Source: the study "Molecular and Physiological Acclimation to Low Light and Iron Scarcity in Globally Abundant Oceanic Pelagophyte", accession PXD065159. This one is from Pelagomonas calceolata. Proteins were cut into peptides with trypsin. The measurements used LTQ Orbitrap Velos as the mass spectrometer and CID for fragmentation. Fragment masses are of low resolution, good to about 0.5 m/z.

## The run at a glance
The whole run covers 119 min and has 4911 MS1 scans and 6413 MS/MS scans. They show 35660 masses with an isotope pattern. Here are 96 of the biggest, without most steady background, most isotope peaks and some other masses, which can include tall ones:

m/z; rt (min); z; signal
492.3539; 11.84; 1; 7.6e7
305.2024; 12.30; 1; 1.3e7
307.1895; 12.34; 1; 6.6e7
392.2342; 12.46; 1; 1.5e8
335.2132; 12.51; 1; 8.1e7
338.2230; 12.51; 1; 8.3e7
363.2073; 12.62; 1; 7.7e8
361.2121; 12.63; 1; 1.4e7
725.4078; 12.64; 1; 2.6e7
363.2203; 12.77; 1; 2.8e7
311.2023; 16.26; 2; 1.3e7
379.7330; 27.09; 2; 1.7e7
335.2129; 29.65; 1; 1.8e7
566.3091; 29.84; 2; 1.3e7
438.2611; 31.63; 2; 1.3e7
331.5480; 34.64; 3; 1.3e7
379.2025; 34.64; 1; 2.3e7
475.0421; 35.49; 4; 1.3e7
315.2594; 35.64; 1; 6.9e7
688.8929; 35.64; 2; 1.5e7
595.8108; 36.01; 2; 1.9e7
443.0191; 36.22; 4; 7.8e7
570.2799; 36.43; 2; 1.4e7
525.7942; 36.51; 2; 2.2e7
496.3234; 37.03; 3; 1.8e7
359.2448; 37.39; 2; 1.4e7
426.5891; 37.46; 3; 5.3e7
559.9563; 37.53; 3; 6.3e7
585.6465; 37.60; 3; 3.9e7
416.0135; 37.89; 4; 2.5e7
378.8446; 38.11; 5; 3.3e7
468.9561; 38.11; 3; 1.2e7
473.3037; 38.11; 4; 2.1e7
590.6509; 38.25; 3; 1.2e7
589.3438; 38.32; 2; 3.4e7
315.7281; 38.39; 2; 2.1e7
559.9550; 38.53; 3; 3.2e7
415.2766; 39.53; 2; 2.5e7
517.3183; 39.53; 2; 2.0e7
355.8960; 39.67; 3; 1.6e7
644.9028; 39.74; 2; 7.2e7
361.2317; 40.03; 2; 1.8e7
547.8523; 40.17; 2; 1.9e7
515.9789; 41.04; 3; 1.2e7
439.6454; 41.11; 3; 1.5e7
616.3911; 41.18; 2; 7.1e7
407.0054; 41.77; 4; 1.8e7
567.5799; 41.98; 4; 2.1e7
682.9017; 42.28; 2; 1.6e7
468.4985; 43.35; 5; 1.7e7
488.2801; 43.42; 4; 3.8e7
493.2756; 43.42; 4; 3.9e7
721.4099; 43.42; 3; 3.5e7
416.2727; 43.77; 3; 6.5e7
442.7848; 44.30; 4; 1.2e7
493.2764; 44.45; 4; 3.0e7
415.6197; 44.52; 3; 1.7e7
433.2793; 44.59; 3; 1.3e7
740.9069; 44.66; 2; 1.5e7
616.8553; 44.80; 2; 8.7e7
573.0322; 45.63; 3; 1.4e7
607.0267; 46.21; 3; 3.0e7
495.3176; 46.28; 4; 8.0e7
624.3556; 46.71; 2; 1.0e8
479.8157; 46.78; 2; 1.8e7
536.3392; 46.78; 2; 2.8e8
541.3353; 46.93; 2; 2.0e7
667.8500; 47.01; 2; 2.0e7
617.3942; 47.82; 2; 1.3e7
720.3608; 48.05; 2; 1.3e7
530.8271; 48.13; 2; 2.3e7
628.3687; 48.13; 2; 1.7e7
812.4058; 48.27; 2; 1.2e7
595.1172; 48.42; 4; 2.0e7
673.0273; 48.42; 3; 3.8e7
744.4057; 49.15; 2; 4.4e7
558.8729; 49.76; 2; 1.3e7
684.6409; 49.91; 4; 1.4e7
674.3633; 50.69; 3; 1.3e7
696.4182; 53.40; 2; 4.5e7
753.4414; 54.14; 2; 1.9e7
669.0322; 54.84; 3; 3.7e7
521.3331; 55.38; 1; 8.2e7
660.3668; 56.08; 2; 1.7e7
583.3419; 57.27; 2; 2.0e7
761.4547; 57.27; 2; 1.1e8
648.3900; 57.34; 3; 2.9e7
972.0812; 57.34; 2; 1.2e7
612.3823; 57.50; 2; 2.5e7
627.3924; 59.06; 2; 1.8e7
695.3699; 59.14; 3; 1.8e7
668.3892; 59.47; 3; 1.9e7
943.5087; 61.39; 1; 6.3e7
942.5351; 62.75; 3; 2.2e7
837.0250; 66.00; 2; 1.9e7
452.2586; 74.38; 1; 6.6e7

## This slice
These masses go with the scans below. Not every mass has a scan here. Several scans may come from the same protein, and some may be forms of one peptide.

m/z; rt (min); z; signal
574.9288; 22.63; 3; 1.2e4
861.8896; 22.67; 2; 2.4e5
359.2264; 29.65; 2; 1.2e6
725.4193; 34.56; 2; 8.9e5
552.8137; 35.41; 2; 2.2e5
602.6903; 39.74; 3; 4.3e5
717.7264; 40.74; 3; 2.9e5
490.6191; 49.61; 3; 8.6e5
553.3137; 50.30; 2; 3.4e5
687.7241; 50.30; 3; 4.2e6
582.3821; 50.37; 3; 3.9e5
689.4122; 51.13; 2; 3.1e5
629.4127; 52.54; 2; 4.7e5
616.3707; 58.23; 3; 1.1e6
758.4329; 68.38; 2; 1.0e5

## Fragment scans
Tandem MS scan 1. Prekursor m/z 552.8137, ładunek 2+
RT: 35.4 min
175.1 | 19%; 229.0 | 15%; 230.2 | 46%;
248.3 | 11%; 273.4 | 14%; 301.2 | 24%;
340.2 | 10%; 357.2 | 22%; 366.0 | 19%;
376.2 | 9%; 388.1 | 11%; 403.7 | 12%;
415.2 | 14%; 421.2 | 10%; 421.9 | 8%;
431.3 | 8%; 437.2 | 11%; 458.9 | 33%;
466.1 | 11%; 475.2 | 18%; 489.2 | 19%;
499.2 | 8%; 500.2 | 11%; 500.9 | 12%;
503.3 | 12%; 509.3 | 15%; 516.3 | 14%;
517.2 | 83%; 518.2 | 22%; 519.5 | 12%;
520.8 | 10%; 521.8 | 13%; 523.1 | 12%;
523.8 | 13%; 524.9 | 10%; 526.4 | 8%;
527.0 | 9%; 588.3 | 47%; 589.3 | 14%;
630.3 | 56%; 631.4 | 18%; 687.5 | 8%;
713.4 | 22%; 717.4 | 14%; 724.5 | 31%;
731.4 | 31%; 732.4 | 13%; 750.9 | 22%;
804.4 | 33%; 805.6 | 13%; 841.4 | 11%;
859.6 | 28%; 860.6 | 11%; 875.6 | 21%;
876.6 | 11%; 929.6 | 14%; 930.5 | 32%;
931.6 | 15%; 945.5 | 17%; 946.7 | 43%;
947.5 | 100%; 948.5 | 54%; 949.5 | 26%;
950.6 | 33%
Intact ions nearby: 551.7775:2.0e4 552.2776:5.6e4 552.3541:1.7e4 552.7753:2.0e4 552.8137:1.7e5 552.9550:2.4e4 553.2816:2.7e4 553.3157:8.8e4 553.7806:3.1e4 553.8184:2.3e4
Marked peaks: 175.1: y1 +R | 475.2: y4 +TQA | 588.3: y5 +L | 717.4: y6 +E | 804.4: y7 +S | 301.2: b1 +(+229.16)-A | 388.1: b2 +S | 517.2: b3 +E | 630.3: b4 +L | 731.4: b5 +T | 930.5: b7 +QA | 357.2: y3-NH3 | 499.2: b3-H2O | 713.4: b5-H2O | 841.4: b6-H2O | 489.2: a3 | 518.2: b3 isotope | 589.3: y5 isotope | 631.4: b4 isotope | 732.4: b5 isotope | 931.6: b7 isotope
Putative peptide: (+229.16)-ASELTQAR (confident, 99%)
Source protein: BRO1 domain-containing protein (PCAL00307_LOCUS14347, A0A7S4A000)

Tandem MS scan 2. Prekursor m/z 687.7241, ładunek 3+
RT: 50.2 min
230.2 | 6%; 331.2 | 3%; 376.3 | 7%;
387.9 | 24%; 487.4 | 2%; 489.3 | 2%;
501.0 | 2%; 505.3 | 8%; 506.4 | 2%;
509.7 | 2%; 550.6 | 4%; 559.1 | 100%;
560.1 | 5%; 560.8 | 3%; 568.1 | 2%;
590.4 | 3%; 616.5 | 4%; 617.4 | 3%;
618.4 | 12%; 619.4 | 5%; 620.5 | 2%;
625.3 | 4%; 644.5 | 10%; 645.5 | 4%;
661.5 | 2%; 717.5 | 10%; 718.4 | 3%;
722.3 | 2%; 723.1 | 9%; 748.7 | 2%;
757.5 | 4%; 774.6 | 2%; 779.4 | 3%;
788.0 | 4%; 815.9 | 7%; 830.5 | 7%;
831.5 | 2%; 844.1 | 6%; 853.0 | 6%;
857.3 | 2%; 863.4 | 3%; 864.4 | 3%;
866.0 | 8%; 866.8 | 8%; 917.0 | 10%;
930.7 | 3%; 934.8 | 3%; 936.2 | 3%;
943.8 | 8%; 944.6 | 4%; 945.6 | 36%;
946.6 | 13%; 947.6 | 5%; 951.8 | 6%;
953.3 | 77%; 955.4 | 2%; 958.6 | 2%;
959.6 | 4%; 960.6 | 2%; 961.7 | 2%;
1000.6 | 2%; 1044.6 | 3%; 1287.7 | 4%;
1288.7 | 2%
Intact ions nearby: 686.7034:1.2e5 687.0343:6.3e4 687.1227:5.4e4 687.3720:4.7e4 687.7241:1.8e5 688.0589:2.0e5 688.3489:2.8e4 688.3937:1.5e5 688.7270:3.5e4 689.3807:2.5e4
Marked peaks: 376.3: y1 +K(+229.16) | 505.3: y2 +E | 661.5: y3 +R | 774.6: y4 +I | 387.9: y4^2+ | 559.1: y7^2+ +VNE | 616.5: y8^2+ +D | 866.0: y13^2+ | 331.2: b1 +(+229.16)-T | 489.3: b3 +TG | 618.4: b4 +E | 717.5: b5 +V | 830.5: b6 +L | 945.6: b7 +D | 1044.6: b8 +V | 1287.7: b10 +NE | 487.4: y2-H2O | 757.5: y4-NH3 | 590.4: a4 | 644.5: b10^2+ or y3-NH3 | 506.4: y2 isotope | 619.4: b4 isotope | 718.4: b5 isotope | 831.5: b6 isotope | 946.6: b7 isotope | 1288.7: b10 isotope
Putative peptide: (+229.16)-TTGEVLDVNEIREK(+229.16) (confident, 99%)
Source protein: Large ribosomal subunit protein eL20 domain-containing protein (PCAL00307_LOCUS1896, A0A7S3ZKT9)

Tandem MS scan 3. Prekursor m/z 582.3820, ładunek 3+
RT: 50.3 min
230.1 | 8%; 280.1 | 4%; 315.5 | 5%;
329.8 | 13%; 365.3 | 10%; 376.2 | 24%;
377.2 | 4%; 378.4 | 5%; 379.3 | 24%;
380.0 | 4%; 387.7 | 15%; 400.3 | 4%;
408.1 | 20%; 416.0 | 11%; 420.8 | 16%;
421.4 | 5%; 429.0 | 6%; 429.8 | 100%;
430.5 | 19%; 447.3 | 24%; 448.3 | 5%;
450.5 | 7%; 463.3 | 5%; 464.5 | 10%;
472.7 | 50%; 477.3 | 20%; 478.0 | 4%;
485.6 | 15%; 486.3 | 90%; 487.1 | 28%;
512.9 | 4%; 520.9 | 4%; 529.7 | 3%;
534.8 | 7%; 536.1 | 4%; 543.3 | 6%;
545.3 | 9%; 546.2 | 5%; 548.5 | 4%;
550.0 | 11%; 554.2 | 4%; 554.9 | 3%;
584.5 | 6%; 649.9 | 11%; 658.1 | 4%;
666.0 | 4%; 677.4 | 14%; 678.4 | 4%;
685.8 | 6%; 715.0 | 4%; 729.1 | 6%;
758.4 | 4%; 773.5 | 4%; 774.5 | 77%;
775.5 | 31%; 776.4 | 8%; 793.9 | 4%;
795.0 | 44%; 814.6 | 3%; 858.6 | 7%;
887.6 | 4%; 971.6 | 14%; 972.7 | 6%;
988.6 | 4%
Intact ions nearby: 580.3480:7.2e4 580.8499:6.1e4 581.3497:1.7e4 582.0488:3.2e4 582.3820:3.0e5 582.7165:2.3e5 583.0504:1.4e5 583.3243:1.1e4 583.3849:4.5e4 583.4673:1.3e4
Marked peaks: 376.2: y1 +K(+229.16) | 447.3: y2 +A | 677.4: y4 +VM | 774.5: y5 +P | 387.7: y5^2+ | 887.6: y6 +I | 988.6: y7 +T | 329.8: b2^2+ +(+229.16)-K(+229.16)A | 858.6: b4 +VT | 429.8: b4^2+ | 971.6: b5 +I | 486.3: b5^2+ | 534.8: b6^2+ +P | 584.5: b7^2+ +V | 649.9: b8^2+ +M | 477.3: b5-H2O^2+ | 379.3: b3^2+ or y5-NH3^2+ | 377.2: y1 isotope | 448.3: y2 isotope | 678.4: y4 isotope | 775.5: y5 isotope | 972.7: b5 isotope
Putative peptide: (+229.16)-K(+229.16)AVTIPVMAK(+229.16) (confident, 99%)
Source protein: pyridoxal 5'-phosphate synthase (glutamine hydrolyzing) (PCAL00307_LOCUS5345, A0A7S3ZPL8)

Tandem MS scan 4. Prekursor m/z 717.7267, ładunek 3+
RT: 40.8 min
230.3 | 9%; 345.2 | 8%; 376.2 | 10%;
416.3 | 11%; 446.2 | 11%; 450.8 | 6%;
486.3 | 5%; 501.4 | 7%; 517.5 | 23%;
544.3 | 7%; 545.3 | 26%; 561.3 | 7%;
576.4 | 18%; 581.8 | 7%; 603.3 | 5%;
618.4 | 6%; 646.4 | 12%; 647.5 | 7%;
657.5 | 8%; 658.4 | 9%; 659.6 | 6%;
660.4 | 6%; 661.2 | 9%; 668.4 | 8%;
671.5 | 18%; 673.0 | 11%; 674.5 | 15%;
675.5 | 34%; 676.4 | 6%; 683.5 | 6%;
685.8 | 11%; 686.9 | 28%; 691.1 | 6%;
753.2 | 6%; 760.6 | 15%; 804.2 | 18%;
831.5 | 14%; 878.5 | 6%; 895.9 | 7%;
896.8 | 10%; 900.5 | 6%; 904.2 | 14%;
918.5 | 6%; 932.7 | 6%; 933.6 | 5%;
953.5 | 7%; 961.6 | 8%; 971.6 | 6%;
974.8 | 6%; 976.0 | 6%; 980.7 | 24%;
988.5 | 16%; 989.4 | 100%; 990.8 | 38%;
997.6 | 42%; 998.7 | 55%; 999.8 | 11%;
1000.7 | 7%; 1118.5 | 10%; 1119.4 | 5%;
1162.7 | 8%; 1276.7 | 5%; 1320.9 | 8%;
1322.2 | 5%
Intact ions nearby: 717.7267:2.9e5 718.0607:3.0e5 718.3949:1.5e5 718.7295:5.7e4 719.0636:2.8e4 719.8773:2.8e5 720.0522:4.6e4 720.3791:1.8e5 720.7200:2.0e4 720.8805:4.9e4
Marked peaks: 831.5: y5 | 932.7: y6 +T | 517.5: y7^2+ +T | 1162.7: y8 +E | 581.8: y8^2+ | 1320.9: y10 +SA | 804.2: y13^2+ +TNA | 904.2: y15^2+ +TV | 345.2: b1 +(+229.16)-D | 446.2: b2 +T | 545.3: b3 +V | 646.4: b4 +T | 918.5: b7 +NAS | 1118.5: b9 +AE | 900.5: b7-H2O | 971.6: b8-H2O | 486.3: b8-H2O^2+ | 618.4: a4 | 416.3: y5^2+ or b6^2+ | 661.2: y10^2+ or b11^2+ | 989.4: b15^2+ or b8 | 1119.4: b9 isotope
Putative peptide: (+229.16)-DTVTNASAETTIK(+229.16)ADR (confident, 99%)
Source protein: Heat shock protein 70 (PECAL_3P22320, A0A8J2WY61)

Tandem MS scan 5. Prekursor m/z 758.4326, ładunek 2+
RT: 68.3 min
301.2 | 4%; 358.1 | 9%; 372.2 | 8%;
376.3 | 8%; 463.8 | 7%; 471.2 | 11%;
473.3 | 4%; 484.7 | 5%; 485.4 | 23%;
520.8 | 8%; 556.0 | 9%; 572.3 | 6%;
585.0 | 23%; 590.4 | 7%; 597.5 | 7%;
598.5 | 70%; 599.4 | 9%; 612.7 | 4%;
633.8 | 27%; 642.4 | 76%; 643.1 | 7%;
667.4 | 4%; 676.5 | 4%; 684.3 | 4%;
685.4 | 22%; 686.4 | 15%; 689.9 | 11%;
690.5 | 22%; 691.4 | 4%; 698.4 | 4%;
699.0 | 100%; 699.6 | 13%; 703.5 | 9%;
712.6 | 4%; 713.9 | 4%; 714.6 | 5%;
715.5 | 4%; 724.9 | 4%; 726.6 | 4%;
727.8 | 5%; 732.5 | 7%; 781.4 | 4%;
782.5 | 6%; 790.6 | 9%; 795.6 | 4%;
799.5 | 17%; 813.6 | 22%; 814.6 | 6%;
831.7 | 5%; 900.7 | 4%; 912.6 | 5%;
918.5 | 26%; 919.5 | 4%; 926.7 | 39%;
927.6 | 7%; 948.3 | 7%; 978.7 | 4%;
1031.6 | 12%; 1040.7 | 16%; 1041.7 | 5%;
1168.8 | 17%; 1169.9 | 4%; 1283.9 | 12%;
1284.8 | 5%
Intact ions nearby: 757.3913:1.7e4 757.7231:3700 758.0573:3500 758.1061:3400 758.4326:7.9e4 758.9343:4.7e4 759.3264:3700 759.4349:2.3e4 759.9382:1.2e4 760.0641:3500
Marked peaks: 590.4: y5 | 703.5: y6 +L | 918.5: y8 +SQ | 1031.6: y9 +I | 301.2: b1 +(+229.16)-A | 372.2: b2 +A | 485.4: b3 +I | 598.5: b4 +I | 813.6: b6 +SQ | 926.7: b7 +L | 1040.7: b8 +N | 1168.8: b9 +Q | 1283.9: b10 +D | 572.3: y5-H2O | 795.6: b6-H2O | 685.4: y6-H2O or b5 | 599.4: b4 isotope | 814.6: b6 isotope | 919.5: y8 isotope | 927.6: b7 isotope | 1041.7: b8 isotope | 1169.9: b9 isotope | 1284.8: b10 isotope
Putative peptide: (+229.16)-AAIISQLNQDLT (confident, 99%)
Source protein: Amine oxidase domain-containing protein (PECAL_5P09740, A0A8J2WQH9)

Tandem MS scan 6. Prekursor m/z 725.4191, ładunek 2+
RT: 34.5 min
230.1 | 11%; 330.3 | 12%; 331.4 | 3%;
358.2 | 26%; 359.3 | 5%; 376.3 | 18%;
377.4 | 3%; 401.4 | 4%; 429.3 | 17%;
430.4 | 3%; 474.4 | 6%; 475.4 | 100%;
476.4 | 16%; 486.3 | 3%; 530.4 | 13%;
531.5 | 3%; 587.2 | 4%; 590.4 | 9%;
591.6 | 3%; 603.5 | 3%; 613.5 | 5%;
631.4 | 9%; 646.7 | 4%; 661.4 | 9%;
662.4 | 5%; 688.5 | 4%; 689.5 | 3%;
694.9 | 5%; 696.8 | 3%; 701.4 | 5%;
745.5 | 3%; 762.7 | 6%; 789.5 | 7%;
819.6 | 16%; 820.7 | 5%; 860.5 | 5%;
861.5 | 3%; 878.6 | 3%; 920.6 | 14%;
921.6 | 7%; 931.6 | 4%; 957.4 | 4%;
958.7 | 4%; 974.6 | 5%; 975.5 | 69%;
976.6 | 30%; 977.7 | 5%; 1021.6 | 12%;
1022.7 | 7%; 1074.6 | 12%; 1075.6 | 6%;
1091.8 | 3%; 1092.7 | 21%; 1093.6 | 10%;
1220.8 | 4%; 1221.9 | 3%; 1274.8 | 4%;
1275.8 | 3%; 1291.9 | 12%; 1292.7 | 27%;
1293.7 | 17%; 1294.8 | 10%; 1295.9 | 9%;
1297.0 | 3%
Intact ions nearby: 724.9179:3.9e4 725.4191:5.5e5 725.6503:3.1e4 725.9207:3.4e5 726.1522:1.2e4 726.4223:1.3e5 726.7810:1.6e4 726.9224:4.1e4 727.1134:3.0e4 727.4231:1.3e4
Marked peaks: 376.3: y1 +K(+229.16) | 475.4: y2 +V | 590.4: y3 +D | 661.4: y4 +A | 819.6: y6 +GT | 920.6: y7 +T | 1021.6: y8 +T | 1092.7: y9 +A | 358.2: b1 +(+229.16)-Q | 429.3: b2 +A | 530.4: b3 +T | 631.4: b4 +T | 688.5: b5 +G | 789.5: b6 +T | 860.5: b7 +A | 975.5: b8 +D | 1074.6: b9 +V | 745.5: y5-NH3 | 957.4: b8-H2O | 330.3: a1 | 603.5: a4 | 377.4: y1 isotope | 430.4: b2 isotope | 476.4: y2 isotope | 531.5: b3 isotope | 662.4: y4 isotope | 820.7: y6 isotope | 861.5: b7 isotope | 921.6: y7 isotope | 976.6: b8 isotope | 1022.7: y8 isotope | 1093.6: y9 isotope
Putative peptide: (+229.16)-QATTGTADVK(+229.16) (confident, 99%)
Source protein: pyridoxal 5'-phosphate synthase (glutamine hydrolyzing) (PCAL00307_LOCUS5345, A0A7S3ZPL8)

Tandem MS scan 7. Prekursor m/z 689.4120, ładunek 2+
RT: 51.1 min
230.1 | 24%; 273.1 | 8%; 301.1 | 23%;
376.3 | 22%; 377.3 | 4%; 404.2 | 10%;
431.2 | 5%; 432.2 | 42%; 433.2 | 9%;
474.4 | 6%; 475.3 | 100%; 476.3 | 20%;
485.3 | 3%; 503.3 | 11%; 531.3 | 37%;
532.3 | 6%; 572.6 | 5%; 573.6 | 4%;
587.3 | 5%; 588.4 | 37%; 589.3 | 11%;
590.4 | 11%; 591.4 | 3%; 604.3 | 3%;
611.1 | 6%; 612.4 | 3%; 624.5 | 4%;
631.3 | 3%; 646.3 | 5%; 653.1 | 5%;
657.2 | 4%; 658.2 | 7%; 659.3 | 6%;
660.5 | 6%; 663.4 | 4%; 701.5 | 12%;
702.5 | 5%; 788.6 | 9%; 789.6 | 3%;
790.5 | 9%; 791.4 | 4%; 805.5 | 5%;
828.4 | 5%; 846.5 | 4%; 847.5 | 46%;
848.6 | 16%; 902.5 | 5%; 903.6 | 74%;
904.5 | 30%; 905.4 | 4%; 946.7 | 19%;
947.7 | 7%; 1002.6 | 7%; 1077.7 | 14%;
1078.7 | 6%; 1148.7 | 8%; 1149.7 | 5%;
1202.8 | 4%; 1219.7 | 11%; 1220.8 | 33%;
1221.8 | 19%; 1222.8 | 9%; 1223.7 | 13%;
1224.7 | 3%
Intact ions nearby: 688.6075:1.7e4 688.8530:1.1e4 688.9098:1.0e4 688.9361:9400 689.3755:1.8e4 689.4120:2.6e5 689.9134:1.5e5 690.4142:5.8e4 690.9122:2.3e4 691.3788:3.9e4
Marked peaks: 376.3: y1 +K(+229.16) | 475.3: y2 +V | 590.4: y3 +D | 790.5: y5 +IS | 847.5: y6 +G | 946.7: y7 +V | 1077.7: y8 +M | 301.1: b1 +(+229.16)-A | 432.2: b2 +M | 531.3: b3 +V | 588.4: b4 +G | 701.5: b5 +I | 788.6: b6 +S | 903.6: b7 +D | 1002.6: b8 +V | 660.5: y4-NH3 | 273.1: a1 | 404.2: a2 | 503.3: a3 | 377.3: y1 isotope | 433.2: b2 isotope | 476.3: y2 isotope | 532.3: b3 isotope | 589.3: b4 isotope | 591.4: y3 isotope | 702.5: b5 isotope | 789.6: b6 isotope | 791.4: y5 isotope | 848.6: y6 isotope | 904.5: b7 isotope | 947.7: y7 isotope | 1078.7: y8 isotope
Putative peptide: (+229.16)-AMVGISDVK(+229.16) (confident, 99%)
Source protein: pyridoxal 5'-phosphate synthase (glutamine hydrolyzing) (PCAL00307_LOCUS5345, A0A7S3ZPL8)

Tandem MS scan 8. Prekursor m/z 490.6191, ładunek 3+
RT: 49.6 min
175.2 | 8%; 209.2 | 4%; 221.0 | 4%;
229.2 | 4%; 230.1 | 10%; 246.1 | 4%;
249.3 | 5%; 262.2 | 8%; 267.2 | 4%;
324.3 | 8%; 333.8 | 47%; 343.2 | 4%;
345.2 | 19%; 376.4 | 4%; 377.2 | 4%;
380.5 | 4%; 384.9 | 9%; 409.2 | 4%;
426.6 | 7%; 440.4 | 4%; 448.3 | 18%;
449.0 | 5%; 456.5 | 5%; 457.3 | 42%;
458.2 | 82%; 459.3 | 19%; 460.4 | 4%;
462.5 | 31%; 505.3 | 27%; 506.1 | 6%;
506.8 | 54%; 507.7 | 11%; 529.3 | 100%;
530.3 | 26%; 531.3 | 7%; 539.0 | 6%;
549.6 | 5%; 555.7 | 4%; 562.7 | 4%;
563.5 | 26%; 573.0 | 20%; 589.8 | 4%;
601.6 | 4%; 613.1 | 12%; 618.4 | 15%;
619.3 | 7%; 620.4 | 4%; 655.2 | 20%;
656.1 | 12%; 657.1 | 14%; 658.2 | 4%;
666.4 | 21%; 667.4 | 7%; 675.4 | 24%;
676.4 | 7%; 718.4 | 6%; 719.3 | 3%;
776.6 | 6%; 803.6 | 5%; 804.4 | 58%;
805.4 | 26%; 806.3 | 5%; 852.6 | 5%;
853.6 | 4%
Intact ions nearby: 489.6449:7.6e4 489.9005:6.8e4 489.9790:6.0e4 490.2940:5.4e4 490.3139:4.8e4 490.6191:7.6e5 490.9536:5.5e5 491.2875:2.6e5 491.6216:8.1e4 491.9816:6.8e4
Marked peaks: 175.2: y1 +R | 246.1: y2 +A | 345.2: y3 +V | 458.2: y4 +L | 230.1: y4^2+ | 529.3: y5 +A | 666.4: y6 +H | 333.8: y6^2+ | 852.6: y8 +GE | 377.2: b1 +(+229.16)-F | 505.3: b2 +Q | 618.4: b3 +L | 675.4: b4 +G | 804.4: b5 +E | 506.8: b7^2+ +HA | 563.5: b8^2+ +L | 613.1: b9^2+ +V | 462.5: b6-H2O^2+ | 459.3: y4 isotope | 506.1: b2 isotope | 530.3: y5 isotope | 619.3: b3 isotope | 667.4: y6 isotope | 676.4: b4 isotope | 805.4: b5 isotope
Putative peptide: (+229.16)-FQLGEHALVAR (confident, 99%)
Source protein: EIF3d (PECAL_5P15870, A0A8J2SUE1)

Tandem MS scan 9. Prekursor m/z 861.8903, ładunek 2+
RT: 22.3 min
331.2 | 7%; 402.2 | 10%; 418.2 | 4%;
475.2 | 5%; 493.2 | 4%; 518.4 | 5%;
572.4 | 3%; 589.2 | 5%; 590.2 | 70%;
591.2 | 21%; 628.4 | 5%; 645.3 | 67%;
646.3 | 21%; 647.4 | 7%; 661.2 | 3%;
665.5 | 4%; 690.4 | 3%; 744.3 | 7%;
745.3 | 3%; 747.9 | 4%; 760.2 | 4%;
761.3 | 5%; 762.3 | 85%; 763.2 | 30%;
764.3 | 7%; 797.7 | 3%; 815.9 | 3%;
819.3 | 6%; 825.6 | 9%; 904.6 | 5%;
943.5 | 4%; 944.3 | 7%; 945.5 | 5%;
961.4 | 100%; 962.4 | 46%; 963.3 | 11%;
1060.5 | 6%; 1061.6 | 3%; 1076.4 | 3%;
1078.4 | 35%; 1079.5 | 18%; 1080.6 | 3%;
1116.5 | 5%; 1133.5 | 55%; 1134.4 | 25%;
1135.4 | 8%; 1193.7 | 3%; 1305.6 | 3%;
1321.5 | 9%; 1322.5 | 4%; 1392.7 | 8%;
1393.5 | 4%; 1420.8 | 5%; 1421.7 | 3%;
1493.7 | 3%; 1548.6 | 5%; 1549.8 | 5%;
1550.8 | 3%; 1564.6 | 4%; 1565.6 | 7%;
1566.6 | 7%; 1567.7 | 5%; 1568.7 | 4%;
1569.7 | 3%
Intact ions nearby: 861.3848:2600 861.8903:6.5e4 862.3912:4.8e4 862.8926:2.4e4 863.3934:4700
Marked peaks: 402.2: y3 +VQR | 645.3: y5 +NE | 760.2: y6 +D | 961.4: y9 +GGS | 1076.4: y10 +D | 1133.5: y11 +G | 1305.6: y13 +GD | 331.2: b1 +(+229.16)-T | 418.2: b2 +S | 475.2: b3 +G | 590.2: b4 +D | 762.3: b6 +GD | 819.3: b7 +G | 1078.4: b10 +GSD | 1321.5: b12 +NE | 1548.6: b14 +VQ | 944.3: y9-NH3 | 572.4: b4-H2O | 744.3: b6-H2O | 1060.5: b10-H2O | 591.2: b4 isotope | 646.3: y5 isotope | 763.2: b6 isotope | 962.4: y9 isotope | 1061.6: b10-H2O isotope | 1079.5: b10 isotope | 1134.4: y11 isotope | 1322.5: b12 isotope | 1549.8: b14 isotope
Putative peptide: (+229.16)-TSGDGDGGSDNEVQR (confident, 99%)
Source protein: AAA+ ATPase domain-containing protein (PECAL_5P16820, A0A8J2T0K9)

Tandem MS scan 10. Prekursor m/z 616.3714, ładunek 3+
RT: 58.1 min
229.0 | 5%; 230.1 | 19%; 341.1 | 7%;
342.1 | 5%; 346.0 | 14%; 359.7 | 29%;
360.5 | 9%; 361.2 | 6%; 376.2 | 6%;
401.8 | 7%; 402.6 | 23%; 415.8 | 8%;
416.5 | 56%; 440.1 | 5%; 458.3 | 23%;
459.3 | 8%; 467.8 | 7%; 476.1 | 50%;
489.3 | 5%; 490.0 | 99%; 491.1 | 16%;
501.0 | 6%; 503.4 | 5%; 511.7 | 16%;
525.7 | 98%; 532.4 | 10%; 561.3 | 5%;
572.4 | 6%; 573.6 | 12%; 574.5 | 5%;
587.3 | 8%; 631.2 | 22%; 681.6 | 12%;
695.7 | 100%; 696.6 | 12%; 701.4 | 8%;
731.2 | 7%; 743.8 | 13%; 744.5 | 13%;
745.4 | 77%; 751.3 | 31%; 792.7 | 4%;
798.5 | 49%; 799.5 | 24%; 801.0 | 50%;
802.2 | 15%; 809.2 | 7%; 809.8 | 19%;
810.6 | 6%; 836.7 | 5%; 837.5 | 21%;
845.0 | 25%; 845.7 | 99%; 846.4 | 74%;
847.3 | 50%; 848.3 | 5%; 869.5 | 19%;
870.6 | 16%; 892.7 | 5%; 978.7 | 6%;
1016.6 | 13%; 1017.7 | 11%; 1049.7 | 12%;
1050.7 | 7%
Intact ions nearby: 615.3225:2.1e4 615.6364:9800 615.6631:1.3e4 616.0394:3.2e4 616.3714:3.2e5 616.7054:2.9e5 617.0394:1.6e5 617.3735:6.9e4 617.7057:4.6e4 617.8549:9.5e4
Marked peaks: 458.3: y4 | 587.3: y5 +E | 701.4: y6 +N | 798.5: y7 +P | 869.5: y8 +A | 1016.6: y9 +F | 743.8: y11^2+ +K(+229.16)L | 361.2: b1 +(+229.16)-M | 359.7: b2^2+ +K(+229.16) | 416.5: b3^2+ +L | 978.7: b4 +F | 490.0: b4^2+ | 1049.7: b5 +A | 525.7: b5^2+ | 631.2: b7^2+ +PN | 695.7: b8^2+ +E | 745.4: b9^2+ +V | 792.7: b10-H2O^2+ | 459.3: y4 isotope | 799.5: y7 isotope | 1017.7: y9 isotope | 1050.7: b5 isotope
Putative peptide: (+229.16)-MK(+229.16)LFAPNEVLAR (confident, 99%)
Source protein: Large ribosomal subunit protein eL20 domain-containing protein (PCAL00307_LOCUS1896, A0A7S3ZKT9)

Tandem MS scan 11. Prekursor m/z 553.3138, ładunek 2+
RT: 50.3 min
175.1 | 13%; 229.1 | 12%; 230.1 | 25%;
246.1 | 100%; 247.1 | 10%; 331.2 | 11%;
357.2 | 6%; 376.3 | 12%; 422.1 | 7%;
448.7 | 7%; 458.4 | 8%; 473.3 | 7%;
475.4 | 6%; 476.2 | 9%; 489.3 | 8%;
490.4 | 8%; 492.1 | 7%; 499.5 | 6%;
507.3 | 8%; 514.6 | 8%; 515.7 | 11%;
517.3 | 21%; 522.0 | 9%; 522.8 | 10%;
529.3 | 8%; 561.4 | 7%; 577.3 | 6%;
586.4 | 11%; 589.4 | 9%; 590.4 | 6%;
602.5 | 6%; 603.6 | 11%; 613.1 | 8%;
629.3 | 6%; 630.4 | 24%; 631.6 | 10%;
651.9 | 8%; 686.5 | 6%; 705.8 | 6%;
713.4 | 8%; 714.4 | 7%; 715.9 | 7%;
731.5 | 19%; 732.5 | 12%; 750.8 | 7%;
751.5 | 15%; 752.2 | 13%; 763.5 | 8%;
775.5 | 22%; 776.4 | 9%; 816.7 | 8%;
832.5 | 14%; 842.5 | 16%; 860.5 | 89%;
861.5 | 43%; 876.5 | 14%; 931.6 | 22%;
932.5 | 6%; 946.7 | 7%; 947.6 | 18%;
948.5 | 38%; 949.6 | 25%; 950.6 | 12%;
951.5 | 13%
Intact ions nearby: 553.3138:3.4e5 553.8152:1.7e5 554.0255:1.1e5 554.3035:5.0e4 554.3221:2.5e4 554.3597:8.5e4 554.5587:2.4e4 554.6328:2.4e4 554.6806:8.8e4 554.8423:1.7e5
Marked peaks: 175.1: y1 +R | 246.1: y2 +A | 476.2: y4 +TE | 589.4: y5 +L | 775.5: y6 +W | 331.2: b1 +(+229.16)-T | 517.3: b2 +W | 630.4: b3 +L | 731.5: b4 +T | 860.5: b5 +E | 931.6: b6 +A | 357.2: y3-H2O | 458.4: y4-H2O | 713.4: b4-H2O | 842.5: b5-H2O | 489.3: a2 | 602.5: a3 | 832.5: a5 | 631.6: b3 isotope | 776.4: y6 isotope | 861.5: b5 isotope | 932.5: b6 isotope
Putative peptide: (+229.16)-TWLTEAR (confident, 99%)
Source protein: Uncharacterized protein (PECAL_4P10420, A0A8J2ST04)

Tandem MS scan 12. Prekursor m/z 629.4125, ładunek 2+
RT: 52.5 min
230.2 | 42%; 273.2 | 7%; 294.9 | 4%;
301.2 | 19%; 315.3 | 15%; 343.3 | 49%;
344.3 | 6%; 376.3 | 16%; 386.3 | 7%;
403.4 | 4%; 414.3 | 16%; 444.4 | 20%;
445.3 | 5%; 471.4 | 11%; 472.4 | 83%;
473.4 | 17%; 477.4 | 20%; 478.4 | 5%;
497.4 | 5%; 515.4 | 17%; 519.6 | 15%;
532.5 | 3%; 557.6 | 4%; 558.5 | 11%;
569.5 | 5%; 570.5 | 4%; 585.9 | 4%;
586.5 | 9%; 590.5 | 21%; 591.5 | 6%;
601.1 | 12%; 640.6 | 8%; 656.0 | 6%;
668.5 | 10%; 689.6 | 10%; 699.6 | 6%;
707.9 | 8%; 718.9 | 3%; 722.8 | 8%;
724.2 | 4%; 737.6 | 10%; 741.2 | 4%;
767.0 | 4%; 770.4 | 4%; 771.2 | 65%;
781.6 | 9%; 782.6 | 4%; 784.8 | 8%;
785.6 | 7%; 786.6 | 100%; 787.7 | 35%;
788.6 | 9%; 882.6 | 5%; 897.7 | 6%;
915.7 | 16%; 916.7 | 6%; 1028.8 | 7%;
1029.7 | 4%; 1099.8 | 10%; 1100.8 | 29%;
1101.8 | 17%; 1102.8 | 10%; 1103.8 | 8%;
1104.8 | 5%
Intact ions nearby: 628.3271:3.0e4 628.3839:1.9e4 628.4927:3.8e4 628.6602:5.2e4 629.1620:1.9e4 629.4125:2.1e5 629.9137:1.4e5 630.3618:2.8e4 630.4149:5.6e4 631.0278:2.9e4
Marked peaks: 376.3: y1 +K(+229.16) | 477.4: y2 +T | 590.5: y3 +L | 689.6: y4 +V | 786.6: y5 +P | 915.7: y6 +E | 343.3: b1 +(+229.16)-L | 472.4: b2 +E | 569.5: b3 +P | 668.5: b4 +V | 781.6: b5 +L | 882.6: b6 +T | 897.7: y6-H2O | 315.3: a1 | 444.4: a2 | 473.4: b2 isotope | 478.4: y2 isotope | 591.5: y3 isotope | 782.6: b5 isotope | 787.7: y5 isotope | 916.7: y6 isotope
Putative peptide: (+229.16)-LEPVLTK(+229.16) (confident, 99%)
Source protein: Thioredoxin domain-containing protein (PECAL_5P20260, A0A8J2SYF3)

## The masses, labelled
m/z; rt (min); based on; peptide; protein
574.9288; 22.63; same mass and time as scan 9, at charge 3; (+229.16)-TSGDGDGGSDNEVQR; AAA+ ATPase domain-containing protein (A0A8J2T0K9)
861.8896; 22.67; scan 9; (+229.16)-TSGDGDGGSDNEVQR; AAA+ ATPase domain-containing protein (A0A8J2T0K9)
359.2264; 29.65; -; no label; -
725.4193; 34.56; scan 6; (+229.16)-QATTGTADVK(+229.16); pyridoxal 5'-phosphate synthase (glutamine hydrolyzing) (A0A7S3ZPL8)
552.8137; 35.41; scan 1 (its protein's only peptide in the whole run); (+229.16)-ASELTQAR; BRO1 domain-containing protein (A0A7S4A000) (rests on one peptide)
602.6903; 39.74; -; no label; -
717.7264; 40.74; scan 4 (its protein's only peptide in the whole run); (+229.16)-DTVTNASAETTIK(+229.16)ADR; Heat shock protein 70 (A0A8J2WY61) (rests on one peptide)
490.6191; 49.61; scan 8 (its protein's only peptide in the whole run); (+229.16)-FQLGEHALVAR; EIF3d (A0A8J2SUE1) (rests on one peptide)
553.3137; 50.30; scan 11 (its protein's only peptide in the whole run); (+229.16)-TWLTEAR; Uncharacterized protein (A0A8J2ST04) (rests on one peptide)
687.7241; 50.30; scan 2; (+229.16)-TTGEVLDVNEIREK(+229.16); Large ribosomal subunit protein eL20 domain-containing protein (A0A7S3ZKT9)
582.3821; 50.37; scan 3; (+229.16)-K(+229.16)AVTIPVMAK(+229.16); pyridoxal 5'-phosphate synthase (glutamine hydrolyzing) (A0A7S3ZPL8)
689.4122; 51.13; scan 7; (+229.16)-AMVGISDVK(+229.16); pyridoxal 5'-phosphate synthase (glutamine hydrolyzing) (A0A7S3ZPL8)
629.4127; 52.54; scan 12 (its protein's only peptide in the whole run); (+229.16)-LEPVLTK(+229.16); Thioredoxin domain-containing protein (A0A8J2SYF3) (rests on one peptide)
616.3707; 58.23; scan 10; (+229.16)-MK(+229.16)LFAPNEVLAR; Large ribosomal subunit protein eL20 domain-containing protein (A0A7S3ZKT9)
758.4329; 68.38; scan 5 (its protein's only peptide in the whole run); (+229.16)-AAIISQLNQDLT; Amine oxidase domain-containing protein (A0A8J2WQH9) (rests on one peptide)

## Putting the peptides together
- Scans 2 and 10: 2 peptides of Large ribosomal subunit protein eL20 domain-containing protein (PCAL00307_LOCUS1896, A0A7S3ZKT9). These scans cover residues 40-51 and 67-80 of its 179 residues.
- Scans 3, 6 and 7: 3 peptides of pyridoxal 5'-phosphate synthase (glutamine hydrolyzing) (PCAL00307_LOCUS5345, A0A7S3ZPL8). These scans cover residues 14-23, 85-94 and 287-295 of its 336 residues.